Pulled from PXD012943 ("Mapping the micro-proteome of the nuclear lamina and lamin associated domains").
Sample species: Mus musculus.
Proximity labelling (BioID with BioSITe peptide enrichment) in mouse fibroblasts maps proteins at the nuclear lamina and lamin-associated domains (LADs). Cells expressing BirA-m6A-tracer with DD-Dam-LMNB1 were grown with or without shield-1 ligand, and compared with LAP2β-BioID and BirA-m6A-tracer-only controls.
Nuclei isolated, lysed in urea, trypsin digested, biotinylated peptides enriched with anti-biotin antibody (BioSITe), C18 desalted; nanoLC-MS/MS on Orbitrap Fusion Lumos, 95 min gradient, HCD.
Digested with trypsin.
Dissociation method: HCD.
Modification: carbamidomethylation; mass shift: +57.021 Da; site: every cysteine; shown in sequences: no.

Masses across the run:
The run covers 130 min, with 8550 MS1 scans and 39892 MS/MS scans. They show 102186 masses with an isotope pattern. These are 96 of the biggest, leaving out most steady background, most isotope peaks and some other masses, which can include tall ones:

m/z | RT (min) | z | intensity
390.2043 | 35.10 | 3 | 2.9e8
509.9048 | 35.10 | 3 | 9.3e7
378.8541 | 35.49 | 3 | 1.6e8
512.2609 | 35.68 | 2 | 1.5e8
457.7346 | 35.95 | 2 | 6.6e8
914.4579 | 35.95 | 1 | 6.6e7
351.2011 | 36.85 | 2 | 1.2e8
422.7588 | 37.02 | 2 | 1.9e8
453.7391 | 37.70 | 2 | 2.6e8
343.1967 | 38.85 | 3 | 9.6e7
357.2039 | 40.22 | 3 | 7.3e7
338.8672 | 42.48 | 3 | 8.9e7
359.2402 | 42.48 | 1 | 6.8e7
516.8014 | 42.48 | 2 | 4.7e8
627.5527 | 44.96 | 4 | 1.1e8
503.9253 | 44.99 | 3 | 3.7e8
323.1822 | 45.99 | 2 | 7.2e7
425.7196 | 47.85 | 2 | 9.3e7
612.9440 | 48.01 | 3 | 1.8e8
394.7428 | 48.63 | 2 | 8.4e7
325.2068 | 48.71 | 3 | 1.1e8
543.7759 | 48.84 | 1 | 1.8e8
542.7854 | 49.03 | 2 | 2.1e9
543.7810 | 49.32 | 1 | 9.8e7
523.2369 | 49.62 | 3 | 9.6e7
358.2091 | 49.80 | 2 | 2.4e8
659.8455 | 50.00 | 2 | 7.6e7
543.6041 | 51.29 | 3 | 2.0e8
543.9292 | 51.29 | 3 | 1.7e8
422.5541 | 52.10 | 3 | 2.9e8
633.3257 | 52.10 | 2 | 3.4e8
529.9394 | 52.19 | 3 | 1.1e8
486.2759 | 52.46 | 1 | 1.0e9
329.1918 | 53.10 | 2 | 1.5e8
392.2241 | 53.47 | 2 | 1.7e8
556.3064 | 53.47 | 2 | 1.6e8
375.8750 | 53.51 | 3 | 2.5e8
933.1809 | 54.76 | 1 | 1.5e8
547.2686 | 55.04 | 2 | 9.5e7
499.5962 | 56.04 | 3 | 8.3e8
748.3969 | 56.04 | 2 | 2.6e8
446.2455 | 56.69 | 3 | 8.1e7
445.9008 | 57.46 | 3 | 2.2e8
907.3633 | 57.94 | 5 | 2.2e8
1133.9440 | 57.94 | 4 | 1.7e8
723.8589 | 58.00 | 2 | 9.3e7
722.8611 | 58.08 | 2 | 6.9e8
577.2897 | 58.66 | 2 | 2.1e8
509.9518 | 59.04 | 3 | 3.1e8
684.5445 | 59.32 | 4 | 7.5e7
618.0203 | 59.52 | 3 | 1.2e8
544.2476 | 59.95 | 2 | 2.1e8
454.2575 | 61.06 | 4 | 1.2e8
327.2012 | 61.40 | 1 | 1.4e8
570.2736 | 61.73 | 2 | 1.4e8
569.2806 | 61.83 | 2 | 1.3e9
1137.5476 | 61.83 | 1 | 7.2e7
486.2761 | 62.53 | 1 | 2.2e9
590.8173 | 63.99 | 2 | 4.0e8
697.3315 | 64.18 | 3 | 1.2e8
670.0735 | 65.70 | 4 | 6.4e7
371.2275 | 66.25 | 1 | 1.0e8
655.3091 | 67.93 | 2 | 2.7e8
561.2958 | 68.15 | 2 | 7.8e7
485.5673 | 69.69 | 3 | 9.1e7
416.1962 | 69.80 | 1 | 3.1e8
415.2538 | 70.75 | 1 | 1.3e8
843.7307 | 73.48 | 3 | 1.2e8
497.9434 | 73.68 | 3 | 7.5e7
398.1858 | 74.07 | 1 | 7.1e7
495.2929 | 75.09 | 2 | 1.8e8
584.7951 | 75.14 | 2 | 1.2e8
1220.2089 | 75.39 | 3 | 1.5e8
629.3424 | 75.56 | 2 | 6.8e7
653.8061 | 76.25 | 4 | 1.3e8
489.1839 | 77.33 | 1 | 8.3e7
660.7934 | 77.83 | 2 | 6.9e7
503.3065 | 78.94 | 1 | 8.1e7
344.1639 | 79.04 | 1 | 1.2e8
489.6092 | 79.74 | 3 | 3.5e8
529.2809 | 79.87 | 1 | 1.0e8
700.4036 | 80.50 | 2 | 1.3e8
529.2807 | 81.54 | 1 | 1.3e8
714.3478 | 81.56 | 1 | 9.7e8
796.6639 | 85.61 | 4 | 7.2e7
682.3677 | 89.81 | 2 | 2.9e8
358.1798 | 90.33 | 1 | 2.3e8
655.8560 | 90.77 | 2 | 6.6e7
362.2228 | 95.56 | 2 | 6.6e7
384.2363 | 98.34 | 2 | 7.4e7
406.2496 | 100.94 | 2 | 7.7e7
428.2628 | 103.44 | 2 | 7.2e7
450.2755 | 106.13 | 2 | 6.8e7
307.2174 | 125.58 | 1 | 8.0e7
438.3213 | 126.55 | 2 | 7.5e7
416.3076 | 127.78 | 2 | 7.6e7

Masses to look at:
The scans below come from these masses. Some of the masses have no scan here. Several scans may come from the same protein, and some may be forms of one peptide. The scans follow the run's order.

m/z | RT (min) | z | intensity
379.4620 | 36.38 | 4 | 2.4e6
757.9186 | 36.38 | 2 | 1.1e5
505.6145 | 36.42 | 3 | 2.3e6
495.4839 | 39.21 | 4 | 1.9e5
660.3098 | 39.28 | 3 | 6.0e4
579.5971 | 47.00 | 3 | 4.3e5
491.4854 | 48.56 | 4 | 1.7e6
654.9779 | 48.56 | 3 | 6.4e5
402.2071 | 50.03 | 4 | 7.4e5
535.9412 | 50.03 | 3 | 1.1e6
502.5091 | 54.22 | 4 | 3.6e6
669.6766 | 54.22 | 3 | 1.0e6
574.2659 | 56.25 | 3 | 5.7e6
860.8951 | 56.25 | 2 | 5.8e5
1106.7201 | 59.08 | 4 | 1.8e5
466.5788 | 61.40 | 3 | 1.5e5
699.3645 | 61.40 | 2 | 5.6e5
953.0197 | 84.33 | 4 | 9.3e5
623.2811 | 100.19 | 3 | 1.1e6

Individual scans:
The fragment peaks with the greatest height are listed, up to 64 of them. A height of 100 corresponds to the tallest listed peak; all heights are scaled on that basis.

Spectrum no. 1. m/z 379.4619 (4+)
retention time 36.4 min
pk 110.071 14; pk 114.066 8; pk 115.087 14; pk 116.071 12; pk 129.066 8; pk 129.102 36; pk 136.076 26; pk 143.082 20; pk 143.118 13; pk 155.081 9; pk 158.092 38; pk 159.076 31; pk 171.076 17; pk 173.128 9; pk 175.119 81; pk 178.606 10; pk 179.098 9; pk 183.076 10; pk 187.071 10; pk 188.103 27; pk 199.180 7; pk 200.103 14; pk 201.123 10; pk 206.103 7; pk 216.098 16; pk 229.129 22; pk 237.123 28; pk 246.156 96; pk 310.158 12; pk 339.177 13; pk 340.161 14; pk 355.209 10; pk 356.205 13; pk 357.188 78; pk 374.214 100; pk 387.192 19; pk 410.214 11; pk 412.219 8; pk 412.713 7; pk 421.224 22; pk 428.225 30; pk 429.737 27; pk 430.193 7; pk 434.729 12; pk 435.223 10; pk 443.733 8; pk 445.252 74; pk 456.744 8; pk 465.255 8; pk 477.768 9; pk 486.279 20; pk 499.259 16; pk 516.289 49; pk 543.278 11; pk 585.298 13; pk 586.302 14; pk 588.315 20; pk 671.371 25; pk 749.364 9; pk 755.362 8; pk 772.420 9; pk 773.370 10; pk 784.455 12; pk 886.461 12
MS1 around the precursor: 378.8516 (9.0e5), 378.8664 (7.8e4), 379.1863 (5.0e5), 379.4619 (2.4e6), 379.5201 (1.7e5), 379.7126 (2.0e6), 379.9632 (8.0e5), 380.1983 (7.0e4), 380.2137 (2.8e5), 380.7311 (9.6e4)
Peaks accounted for: 175.119 (y1), 246.156 (y2), 374.214 (y3), 445.252 (y4), 516.289 (y5), 216.098 (b2), 387.192 (b7^2), 886.461 (b8), 443.733 (b8^2), 158.092 (y1-NH3), 229.129 (y2-NH3), 356.205 (y3-H2O), 357.188 (y3-NH3), 179.098 (y3-NH3^2), 428.225 (y4-NH3), 499.259 (y5-NH3), 755.362 (b7-H2O), 434.729 (b8-H2O^2), 435.223 (b8-NH3^2), 188.103 (a2), 115.087 (int AA-CO), 143.082 (int AA), 159.076 (int EG-CO), 187.071 (int EG), 200.103 (int AQ), 430.193 (int KEGD)
Interpretation: NTKKEGDLLAAQAR
How sure: confident, 99%

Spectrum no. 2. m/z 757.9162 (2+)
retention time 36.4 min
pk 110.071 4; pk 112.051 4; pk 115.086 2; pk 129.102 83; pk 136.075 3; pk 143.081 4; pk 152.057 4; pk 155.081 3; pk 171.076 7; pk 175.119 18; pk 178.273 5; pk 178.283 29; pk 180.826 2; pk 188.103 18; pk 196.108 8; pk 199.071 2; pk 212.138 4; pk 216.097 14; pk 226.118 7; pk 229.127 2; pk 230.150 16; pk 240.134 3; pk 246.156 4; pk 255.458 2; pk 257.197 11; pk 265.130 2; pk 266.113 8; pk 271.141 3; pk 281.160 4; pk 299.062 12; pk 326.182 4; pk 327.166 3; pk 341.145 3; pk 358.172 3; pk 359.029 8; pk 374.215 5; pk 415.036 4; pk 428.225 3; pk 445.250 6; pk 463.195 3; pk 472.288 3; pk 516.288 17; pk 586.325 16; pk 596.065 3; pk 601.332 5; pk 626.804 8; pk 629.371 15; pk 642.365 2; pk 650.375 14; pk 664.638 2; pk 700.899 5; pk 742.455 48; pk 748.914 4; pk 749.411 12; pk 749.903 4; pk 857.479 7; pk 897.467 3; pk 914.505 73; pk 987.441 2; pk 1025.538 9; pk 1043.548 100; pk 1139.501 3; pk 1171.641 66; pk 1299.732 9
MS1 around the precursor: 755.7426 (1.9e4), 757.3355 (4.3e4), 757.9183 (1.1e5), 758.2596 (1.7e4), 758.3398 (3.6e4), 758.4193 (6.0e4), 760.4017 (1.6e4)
The same neutral mass as scan 1, in a different charge state and at about the same time. The peaks in common include scan 1's b2, y1, y2, y3, y4 and y5.
Peaks accounted for: 175.119 (y1), 246.156 (y2), 374.215 (y3), 445.250 (y4), 516.288 (y5), 629.371 (y6), 742.455 (y7), 857.479 (y8), 914.505 (y9), 1043.548 (y10), 1171.641 (y11), 586.325 (y11^2), 1299.732 (y12), 650.375 (y12^2), 700.899 (y13^2), 216.097 (b2), 472.288 (b4), 601.332 (b5), 229.127 (y2-NH3), 428.225 (y4-NH3), 1025.538 (y10-H2O), 199.071 (b2-NH3), 326.182 (b3-H2O), 327.166 (b3-NH3), 188.103 (a2), 748.914 (parent-H2O^2), 749.411 (parent-NH3^2), 115.086 (int AA-CO), 143.081 (int AA), 212.138 (int TK-H2O), 230.150 (int TK), 257.197 (int KK), 271.141 (int AAQ)
Interpretation: NTKKEGDLLAAQAR
How sure: confident, 99%

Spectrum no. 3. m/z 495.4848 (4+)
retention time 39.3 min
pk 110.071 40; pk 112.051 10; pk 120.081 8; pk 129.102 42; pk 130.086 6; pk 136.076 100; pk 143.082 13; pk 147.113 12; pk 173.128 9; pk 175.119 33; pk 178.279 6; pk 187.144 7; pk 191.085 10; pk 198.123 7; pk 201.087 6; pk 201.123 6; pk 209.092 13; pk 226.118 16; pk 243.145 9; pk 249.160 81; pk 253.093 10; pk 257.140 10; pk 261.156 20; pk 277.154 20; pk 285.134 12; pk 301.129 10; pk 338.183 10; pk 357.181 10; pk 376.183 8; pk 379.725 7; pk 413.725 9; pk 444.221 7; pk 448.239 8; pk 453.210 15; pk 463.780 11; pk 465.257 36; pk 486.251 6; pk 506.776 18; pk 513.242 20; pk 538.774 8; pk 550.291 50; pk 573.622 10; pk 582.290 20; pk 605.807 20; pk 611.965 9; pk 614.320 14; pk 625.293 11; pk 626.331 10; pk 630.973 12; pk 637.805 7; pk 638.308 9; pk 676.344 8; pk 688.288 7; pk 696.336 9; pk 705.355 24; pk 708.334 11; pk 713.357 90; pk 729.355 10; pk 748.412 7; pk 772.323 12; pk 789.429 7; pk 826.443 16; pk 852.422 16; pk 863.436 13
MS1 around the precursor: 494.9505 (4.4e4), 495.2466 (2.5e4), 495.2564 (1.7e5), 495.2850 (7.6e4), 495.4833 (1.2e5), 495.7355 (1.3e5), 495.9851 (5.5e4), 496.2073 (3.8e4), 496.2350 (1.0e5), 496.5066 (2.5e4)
Peaks accounted for: 175.119 (y1), 379.725 (y5^2), 465.257 (y7^2), 538.774 (y8^2), 582.290 (y9^2), 243.145 (b2), 444.221 (b4), 688.288 (b6), 506.776 (y8-CH4SO^2), 550.291 (y9-CH4SO^2), 637.805 (y10-NH3^2), 226.118 (b2-NH3), 638.308 (y10-NH3^2 isotope)
Interpretation: NKSNEDQSM[+15.9949]GNWQIRR
How sure: fairly confident, 90%

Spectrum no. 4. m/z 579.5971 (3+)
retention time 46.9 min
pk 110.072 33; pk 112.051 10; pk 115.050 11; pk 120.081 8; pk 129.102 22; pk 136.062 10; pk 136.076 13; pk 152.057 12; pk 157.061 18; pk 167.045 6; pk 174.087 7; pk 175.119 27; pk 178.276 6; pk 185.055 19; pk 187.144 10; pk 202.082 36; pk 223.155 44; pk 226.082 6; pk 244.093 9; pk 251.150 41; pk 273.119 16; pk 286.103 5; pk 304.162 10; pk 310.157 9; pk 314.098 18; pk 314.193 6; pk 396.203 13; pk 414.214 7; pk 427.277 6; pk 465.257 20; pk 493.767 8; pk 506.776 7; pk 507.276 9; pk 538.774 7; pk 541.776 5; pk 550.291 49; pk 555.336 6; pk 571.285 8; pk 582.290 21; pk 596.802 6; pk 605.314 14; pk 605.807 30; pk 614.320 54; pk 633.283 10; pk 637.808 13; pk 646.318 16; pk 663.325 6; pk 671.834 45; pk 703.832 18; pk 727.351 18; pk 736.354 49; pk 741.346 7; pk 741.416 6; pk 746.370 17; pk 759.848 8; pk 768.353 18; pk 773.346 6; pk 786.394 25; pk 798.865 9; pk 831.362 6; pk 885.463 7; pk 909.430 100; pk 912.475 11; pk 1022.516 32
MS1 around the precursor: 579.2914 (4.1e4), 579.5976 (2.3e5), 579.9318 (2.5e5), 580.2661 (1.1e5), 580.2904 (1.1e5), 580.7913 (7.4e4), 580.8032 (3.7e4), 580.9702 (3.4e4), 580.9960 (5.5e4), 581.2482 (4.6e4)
Relative to scan 3, this peptide measures about 242.14 Da lighter. The peaks in common include scan 3's y1, y7^2, y8^2 and y9^2. Moved by the same mass: that scan's b4 to 202.082 (b2 here).
Peaks accounted for: 175.119 (y1), 465.257 (y7^2), 538.774 (y8^2), 582.290 (y9^2), 646.318 (y10^2), 703.832 (y11^2), 768.353 (y12^2), 202.082 (b2), 314.193 (y2-NH3), 427.277 (y3-NH3), 555.336 (y4-NH3), 741.416 (y5-NH3), 912.475 (y7-NH3), 506.776 (y8-CH4SO^2), 550.291 (y9-CH4SO^2), 614.320 (y10-CH4SO^2), 637.808 (y10-NH3^2), 671.834 (y11-CH4SO^2), 736.354 (y12-CH4SO^2), 759.848 (y12-NH3^2), 185.055 (b2-NH3), 314.098 (b3-NH3), 174.087 (a2)
Interpretation: SNEDQSM[+15.9949]GNWQIRR
How sure: confident, 99%
Likely also present: HLYLAEEER (2+), giving 251.150 (b2), 304.162 (y2), 414.214 (b3), 633.283 (y5), 746.370 (y6), 909.430 (y7), 1022.516 (y8)

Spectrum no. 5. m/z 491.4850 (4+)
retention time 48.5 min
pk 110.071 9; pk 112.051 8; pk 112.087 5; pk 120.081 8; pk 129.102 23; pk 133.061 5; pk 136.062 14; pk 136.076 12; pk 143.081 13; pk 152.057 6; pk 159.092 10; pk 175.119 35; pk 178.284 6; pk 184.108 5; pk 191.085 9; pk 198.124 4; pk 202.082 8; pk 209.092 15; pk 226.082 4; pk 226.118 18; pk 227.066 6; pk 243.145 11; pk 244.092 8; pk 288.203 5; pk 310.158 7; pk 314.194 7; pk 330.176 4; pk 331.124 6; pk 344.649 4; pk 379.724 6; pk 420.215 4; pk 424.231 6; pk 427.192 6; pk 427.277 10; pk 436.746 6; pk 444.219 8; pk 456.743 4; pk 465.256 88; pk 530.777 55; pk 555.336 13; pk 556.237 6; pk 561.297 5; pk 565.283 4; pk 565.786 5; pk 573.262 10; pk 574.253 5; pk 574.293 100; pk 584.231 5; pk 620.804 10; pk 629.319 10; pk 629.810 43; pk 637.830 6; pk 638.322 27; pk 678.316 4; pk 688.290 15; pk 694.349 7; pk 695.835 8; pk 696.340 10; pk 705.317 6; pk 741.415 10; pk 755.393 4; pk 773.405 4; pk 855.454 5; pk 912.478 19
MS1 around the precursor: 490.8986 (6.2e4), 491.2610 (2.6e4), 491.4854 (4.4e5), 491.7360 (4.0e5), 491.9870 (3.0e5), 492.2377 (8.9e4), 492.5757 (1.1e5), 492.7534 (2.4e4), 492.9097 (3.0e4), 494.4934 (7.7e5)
Compared with scan 3, this peptide measures about 16.00 Da lighter. Shared peaks include that scan's b2, b4, b6, y1, y5^2 and y7^2. Moved by the same mass, divided by the ion's charge: scan 3's y8^2 to 530.777, y9^2 to 574.293.
Peaks accounted for: 175.119 (y1), 379.724 (y5^2), 436.746 (y6^2), 465.256 (y7^2), 530.777 (y8^2), 574.293 (y9^2), 638.322 (y10^2), 695.835 (y11^2), 243.145 (b2), 330.176 (b3), 444.219 (b4), 573.262 (b5), 688.290 (b6), 344.649 (b6^2), 314.194 (y2-NH3), 427.277 (y3-NH3), 555.336 (y4-NH3), 741.415 (y5-NH3), 855.454 (y6-NH3), 912.478 (y7-NH3), 456.743 (y7-NH3^2), 565.283 (y9-H2O^2), 629.319 (y10-H2O^2), 629.810 (y10-NH3^2), 226.118 (b2-NH3), 427.192 (b4-NH3), 556.237 (b5-NH3), 202.082 (int SN), 226.082 (int NE-H2O), 244.092 (int NE), 331.124 (int SNE), 112.087 (immonium R-NH3), 159.092 (immonium W), 565.786 (y9-H2O^2 isotope), 696.340 (y11^2 isotope)
Interpretation: NKSNEDQSMGNWQIRR
How sure: confident, 98%

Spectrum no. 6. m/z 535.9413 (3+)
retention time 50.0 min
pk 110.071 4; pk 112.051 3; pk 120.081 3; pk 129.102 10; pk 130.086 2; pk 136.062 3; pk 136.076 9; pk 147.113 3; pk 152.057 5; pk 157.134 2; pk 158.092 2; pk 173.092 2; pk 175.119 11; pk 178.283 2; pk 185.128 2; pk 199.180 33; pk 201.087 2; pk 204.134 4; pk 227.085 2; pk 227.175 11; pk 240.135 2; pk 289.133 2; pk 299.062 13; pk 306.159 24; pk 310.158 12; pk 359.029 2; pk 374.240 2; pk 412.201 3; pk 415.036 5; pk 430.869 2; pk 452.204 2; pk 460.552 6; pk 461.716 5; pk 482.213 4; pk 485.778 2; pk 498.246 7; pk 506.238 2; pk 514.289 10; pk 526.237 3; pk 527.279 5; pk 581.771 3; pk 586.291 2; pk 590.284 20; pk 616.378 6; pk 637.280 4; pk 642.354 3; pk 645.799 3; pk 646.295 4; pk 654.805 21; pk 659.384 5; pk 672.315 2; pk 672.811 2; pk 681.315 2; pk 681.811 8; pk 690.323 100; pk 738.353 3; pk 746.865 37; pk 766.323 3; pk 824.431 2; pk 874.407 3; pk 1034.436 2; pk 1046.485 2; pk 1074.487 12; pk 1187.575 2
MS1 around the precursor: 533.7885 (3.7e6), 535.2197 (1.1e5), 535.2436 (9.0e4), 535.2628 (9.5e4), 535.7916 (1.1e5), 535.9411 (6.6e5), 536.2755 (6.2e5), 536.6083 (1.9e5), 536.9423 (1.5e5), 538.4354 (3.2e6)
Peaks accounted for: 175.119 (y1), 306.159 (y2), 506.238 (y4), 637.280 (y5), 766.323 (y6), 461.716 (y7^2), 526.237 (y8^2), 590.284 (y9^2), 654.805 (y10^2), 690.323 (y11^2), 460.552 (y11^3), 746.865 (y12^2), 498.246 (y12^3), 227.175 (b2), 158.092 (y1-NH3), 289.133 (y2-NH3), 1034.436 (y8-NH3), 581.771 (y9-NH3^2), 645.799 (y10-H2O^2), 646.295 (y10-NH3^2), 681.315 (y11-H2O^2), 681.811 (y11-NH3^2), 738.353 (y12-NH3^2), 199.180 (a2), 157.134 (int LA-CO), 173.092 (int AE-CO), 185.128 (int LA), 201.087 (int AE)
Interpretation: LLAEKEREMAEMR
How sure: confident, 99%

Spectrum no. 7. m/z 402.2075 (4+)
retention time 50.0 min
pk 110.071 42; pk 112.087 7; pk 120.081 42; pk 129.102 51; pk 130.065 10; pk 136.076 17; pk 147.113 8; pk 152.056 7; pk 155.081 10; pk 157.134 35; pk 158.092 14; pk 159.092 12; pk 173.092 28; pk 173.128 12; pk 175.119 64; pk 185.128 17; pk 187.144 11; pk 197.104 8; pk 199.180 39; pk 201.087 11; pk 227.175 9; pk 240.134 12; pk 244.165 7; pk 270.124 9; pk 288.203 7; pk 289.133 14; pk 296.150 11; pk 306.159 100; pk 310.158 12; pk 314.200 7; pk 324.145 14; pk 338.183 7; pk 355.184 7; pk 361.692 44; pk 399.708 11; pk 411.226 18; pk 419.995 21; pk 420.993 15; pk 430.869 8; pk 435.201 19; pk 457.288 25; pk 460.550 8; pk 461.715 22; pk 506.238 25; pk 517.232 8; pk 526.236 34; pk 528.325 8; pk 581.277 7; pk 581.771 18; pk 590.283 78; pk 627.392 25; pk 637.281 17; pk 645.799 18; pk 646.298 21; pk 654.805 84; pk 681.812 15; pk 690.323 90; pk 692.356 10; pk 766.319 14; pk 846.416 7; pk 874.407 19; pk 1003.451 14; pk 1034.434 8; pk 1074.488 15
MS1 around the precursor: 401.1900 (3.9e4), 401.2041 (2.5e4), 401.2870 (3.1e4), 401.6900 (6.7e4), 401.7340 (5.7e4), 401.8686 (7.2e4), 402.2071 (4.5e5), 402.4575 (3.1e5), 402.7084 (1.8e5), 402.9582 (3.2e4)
Same neutral mass as scan 6, at another charge and at about the same time. Shared peaks include scan 6's y5, y6, y7^2, y8^2, y9^2, y10^2, y11^2 and y11^3.
Peaks accounted for: 175.119 (y1), 306.159 (y2), 435.201 (y3), 506.238 (y4), 637.281 (y5), 766.319 (y6), 461.715 (y7^2), 526.236 (y8^2), 590.283 (y9^2), 654.805 (y10^2), 690.323 (y11^2), 460.550 (y11^3), 227.175 (b2), 158.092 (y1-NH3), 289.133 (y2-NH3), 1034.434 (y8-NH3), 517.232 (y8-H2O^2), 581.277 (y9-H2O^2), 581.771 (y9-NH3^2), 645.799 (y10-H2O^2), 646.298 (y10-NH3^2), 681.812 (y11-NH3^2), 199.180 (a2), 157.134 (int LA-CO), 173.092 (int AE-CO), 185.128 (int LA), 201.087 (int AE), 112.087 (immonium R-NH3)
Interpretation: LLAEKEREMAEMR
How sure: confident, 99%

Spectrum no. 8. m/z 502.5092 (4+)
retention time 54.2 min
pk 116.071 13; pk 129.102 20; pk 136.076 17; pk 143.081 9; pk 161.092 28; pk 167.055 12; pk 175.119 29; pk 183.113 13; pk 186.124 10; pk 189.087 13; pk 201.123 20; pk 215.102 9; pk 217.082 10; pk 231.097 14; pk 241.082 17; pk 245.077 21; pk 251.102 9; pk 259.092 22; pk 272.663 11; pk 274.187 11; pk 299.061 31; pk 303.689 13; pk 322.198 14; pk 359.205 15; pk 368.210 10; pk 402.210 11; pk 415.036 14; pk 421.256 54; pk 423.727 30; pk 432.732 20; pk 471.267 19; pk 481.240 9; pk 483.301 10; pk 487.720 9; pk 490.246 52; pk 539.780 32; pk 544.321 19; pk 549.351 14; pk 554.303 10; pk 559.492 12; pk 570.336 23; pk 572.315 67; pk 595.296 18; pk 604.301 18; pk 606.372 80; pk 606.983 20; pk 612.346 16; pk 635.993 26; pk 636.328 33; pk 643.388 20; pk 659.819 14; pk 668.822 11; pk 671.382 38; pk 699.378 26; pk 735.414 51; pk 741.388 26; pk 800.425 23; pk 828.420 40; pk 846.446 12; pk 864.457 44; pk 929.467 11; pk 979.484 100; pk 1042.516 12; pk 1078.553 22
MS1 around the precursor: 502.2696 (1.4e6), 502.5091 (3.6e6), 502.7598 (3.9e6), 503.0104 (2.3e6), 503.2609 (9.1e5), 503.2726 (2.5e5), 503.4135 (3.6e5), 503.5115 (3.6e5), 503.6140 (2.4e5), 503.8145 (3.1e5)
Peaks accounted for: 175.119 (y1), 274.187 (y2), 421.256 (y3), 549.351 (y4), 606.372 (y5), 303.689 (y5^2), 735.414 (y6), 368.210 (y6^2), 864.457 (y7), 432.732 (y7^2), 979.484 (y8), 490.246 (y8^2), 1078.553 (y9), 539.780 (y9^2), 604.301 (y10^2), 668.822 (y11^2), 606.983 (y16^3), 635.993 (y17^3), 189.087 (b2), 402.210 (b4), 572.315 (b6), 671.382 (b7), 800.425 (b8), 929.467 (b9), 359.205 (y6-H2O^2), 846.446 (y7-H2O), 423.727 (y7-H2O^2), 481.240 (y8-H2O^2), 595.296 (y10-H2O^2), 659.819 (y11-H2O^2), 554.303 (b6-H2O), 161.092 (a2), 544.321 (a6), 643.388 (a7), 186.124 (int GK), 215.102 (int VD), 217.082 (int DE-CO), 231.097 (int EE-CO), 241.082 (int EE-H2O), 245.077 (int DE), 259.092 (int EE), 636.328 (y17^3 isotope)
Interpretation: TSGRVAVEEVDEEGKFVR
How sure: confident, 99%

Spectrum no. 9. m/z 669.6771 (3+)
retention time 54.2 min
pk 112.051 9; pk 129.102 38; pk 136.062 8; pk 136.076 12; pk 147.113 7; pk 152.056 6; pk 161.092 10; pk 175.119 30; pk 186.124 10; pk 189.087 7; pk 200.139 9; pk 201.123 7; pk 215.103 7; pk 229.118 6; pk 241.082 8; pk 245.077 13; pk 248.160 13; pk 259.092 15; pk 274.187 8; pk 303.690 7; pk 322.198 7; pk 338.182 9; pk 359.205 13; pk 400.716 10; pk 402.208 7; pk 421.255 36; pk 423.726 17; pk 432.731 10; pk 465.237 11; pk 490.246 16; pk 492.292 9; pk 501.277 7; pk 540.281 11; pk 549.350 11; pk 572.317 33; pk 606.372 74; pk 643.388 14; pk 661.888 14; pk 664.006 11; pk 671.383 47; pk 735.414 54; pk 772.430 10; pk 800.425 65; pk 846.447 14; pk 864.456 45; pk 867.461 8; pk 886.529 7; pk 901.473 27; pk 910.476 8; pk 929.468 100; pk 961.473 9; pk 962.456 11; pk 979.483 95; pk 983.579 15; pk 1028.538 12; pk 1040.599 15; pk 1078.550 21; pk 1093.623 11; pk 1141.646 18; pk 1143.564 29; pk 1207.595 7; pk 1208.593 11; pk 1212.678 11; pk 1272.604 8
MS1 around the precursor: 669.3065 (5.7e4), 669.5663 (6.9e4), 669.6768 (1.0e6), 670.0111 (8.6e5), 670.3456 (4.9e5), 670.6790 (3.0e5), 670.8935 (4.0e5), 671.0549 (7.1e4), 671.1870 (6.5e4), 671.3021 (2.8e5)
Same neutral mass as scan 8, in a different charge state and at about the same time. Recurring here: that scan's y5, y5^2, y6, y7, y7^2, y8, y8^2 and y9.
Peaks accounted for: 175.119 (y1), 274.187 (y2), 421.255 (y3), 549.350 (y4), 606.372 (y5), 303.690 (y5^2), 735.414 (y6), 864.456 (y7), 432.731 (y7^2), 979.483 (y8), 490.246 (y8^2), 1078.550 (y9), 1207.595 (y10), 189.087 (b2), 402.208 (b4), 501.277 (b5), 572.317 (b6), 671.383 (b7), 800.425 (b8), 400.716 (b8^2), 929.468 (b9), 465.237 (b9^2), 1028.538 (b10), 1143.564 (b11), 1272.604 (b12), 359.205 (y6-H2O^2), 846.447 (y7-H2O), 423.726 (y7-H2O^2), 961.473 (y8-H2O), 962.456 (y8-NH3), 161.092 (a2), 643.388 (a7), 772.430 (a8), 901.473 (a9), 664.006 (parent-NH3^3), 186.124 (int GK), 201.123 (int VE-CO), 215.103 (int VD), 229.118 (int VE), 241.082 (int EE-H2O), 245.077 (int DE), 259.092 (int EE)
Interpretation: TSGRVAVEEVDEEGKFVR
How sure: confident, 99%

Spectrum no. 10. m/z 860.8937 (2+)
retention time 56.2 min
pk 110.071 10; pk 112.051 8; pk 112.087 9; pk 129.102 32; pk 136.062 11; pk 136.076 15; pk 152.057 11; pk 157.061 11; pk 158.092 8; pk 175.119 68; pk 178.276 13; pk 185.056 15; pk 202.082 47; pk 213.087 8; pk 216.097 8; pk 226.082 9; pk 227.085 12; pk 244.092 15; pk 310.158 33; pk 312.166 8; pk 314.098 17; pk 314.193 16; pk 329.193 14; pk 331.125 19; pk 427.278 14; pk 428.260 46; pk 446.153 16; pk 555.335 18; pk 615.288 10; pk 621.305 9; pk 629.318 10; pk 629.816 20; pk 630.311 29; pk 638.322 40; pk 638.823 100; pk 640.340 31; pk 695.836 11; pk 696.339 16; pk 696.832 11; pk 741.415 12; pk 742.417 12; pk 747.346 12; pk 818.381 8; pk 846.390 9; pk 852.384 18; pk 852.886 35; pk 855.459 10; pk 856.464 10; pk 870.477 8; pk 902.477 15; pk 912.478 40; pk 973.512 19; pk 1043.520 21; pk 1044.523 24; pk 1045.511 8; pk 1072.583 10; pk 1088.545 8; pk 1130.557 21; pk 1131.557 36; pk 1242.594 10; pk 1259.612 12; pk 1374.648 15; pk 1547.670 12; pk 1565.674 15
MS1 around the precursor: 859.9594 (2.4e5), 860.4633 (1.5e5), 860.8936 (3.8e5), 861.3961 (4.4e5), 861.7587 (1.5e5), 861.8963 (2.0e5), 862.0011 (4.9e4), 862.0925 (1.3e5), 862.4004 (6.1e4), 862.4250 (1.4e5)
Relative to scan 4, the neutral mass is about 16.00 Da lighter. The peaks in common include scan 4's b2 and y1. Moved by the same mass, divided by the ion's charge: scan 4's y10^2 to 638.322, y11^2 to 695.836.
Peaks accounted for: 175.119 (y1), 638.322 (y10^2), 695.836 (y11^2), 202.082 (b2), 331.125 (b3), 446.153 (b4), 158.092 (y1-NH3), 314.193 (y2-NH3), 427.278 (y3-NH3), 555.335 (y4-NH3), 741.415 (y5-NH3), 855.459 (y6-NH3), 912.478 (y7-NH3), 1043.520 (y8-NH3), 1130.557 (y9-NH3), 629.318 (y10-H2O^2), 185.056 (b2-NH3), 314.098 (b3-NH3), 852.384 (parent-NH3^2), 112.087 (immonium R-NH3), 696.339 (y11^2 isotope), 852.886 (parent-NH3^2 isotope), 856.464 (y6-NH3 isotope), 1044.523 (y8-NH3 isotope)
Interpretation: SNEDQSMGNWQIRR
How sure: fairly confident, 90%

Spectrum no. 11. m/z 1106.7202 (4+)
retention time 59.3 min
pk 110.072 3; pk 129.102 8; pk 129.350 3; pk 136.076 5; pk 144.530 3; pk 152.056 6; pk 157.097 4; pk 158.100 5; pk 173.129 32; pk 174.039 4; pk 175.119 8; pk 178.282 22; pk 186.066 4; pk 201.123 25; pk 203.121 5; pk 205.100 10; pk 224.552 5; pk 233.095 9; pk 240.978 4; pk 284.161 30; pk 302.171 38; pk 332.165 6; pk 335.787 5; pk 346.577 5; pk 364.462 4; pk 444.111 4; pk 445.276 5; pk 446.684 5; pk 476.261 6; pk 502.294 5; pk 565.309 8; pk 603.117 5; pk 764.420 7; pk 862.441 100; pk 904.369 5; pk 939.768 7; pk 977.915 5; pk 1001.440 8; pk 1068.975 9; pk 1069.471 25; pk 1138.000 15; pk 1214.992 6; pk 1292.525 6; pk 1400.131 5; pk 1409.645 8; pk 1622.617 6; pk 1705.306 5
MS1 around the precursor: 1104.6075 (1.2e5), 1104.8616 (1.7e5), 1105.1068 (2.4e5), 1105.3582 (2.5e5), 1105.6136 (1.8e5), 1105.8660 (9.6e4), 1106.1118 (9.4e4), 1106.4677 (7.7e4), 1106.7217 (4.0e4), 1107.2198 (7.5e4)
Peaks accounted for: 175.119 (y1), 565.309 (y4), 862.441 (y7), 1068.975 (y19^2), 201.123 (b2), 302.171 (b3), 284.161 (b3-H2O), 173.129 (a2), 205.100 (int TM-CO), 233.095 (int TM), 332.165 (int TMV), 110.072 (immonium H), 136.076 (immonium Y), 1069.471 (y19^2 isotope)
Interpretation: SLTMVEDNEDDDEDGEELLHHHRGSHCSGSGDPAEYNLR isolated at M+1
How sure: tentative, 60%

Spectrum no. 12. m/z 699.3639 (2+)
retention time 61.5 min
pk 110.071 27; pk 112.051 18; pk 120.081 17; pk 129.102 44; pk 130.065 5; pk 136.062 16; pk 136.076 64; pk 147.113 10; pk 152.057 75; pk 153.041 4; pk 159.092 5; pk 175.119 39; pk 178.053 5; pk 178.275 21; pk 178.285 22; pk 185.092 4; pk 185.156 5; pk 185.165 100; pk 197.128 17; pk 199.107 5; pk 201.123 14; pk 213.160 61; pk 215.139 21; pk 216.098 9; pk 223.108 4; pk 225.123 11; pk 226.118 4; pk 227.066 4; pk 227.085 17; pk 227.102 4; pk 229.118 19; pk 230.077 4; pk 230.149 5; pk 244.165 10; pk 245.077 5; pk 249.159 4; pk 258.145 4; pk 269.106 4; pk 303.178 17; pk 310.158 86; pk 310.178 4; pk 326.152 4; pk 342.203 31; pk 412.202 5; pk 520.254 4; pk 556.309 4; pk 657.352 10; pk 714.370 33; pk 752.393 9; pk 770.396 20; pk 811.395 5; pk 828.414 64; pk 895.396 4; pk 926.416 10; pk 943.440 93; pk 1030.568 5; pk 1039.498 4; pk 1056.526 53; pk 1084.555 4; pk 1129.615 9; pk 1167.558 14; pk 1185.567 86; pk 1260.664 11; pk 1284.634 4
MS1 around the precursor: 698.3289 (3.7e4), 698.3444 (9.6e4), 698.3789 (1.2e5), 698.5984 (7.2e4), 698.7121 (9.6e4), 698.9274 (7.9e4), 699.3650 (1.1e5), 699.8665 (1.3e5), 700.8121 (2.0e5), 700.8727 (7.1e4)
Peaks accounted for: 175.119 (y1), 303.178 (y2), 657.352 (y3), 714.370 (y4), 828.414 (y5), 943.440 (y6), 1056.526 (y7), 1185.567 (y8), 1284.634 (y9), 213.160 (b2), 342.203 (b3), 811.395 (y5-NH3), 926.416 (y6-NH3), 1039.498 (y7-NH3), 520.254 (y7-NH3^2), 1167.558 (y8-H2O), 185.165 (a2), 201.123 (int VE-CO), 229.118 (int VE), 230.077 (int DN), 412.202 (int GK[+226.0776])
Interpretation: LVEIDNGK[+226.0776]QR
How sure: fairly confident, 90%

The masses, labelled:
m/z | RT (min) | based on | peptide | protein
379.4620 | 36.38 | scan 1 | NTKKEGDLLAAQAR | Lmna
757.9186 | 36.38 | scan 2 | NTKKEGDLLAAQAR | Lmna
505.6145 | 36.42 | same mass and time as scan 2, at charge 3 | NTKKEGDLLAAQAR | Lmna
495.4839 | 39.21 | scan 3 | NKSNEDQSM[+15.9949]GNWQIRR | Lmna
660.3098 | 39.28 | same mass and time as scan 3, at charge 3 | NKSNEDQSM[+15.9949]GNWQIRR | Lmna
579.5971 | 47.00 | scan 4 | SNEDQSM[+15.9949]GNWQIRR | Lmna
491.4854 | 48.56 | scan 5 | NKSNEDQSMGNWQIRR | Lmna
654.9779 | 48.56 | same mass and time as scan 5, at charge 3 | NKSNEDQSMGNWQIRR | Lmna
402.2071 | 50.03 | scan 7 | LLAEKEREMAEMR | Lmna
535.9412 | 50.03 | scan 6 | LLAEKEREMAEMR | Lmna
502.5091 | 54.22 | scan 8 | TSGRVAVEEVDEEGKFVR | Lmna
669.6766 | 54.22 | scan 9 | TSGRVAVEEVDEEGKFVR | Lmna
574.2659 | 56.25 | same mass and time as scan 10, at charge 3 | SNEDQSMGNWQIRR | Lmna
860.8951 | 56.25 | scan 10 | SNEDQSMGNWQIRR | Lmna
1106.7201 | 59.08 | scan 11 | SLTMVEDNEDDDEDGEELLHHHRGSHCSGSGDPAEYNLR isolated at M+1 (uncertain) | Lmna, if the peptide is right
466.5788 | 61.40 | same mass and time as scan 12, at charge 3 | LVEIDNGK[+226.0776]QR | Lmna
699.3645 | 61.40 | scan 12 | LVEIDNGK[+226.0776]QR | Lmna
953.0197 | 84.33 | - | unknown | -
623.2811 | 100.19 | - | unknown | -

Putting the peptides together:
- Scans 1, 2, 3, 4, 5, 6, 7, 8, 9, 10 and 12: 6 peptides of Prelamin-A/C (Lmna, P48678). These scans cover residues 120-133, 226-235, 337-349, 436-453 and 456-471 of its 665 residues. Scan 11 may belong here too.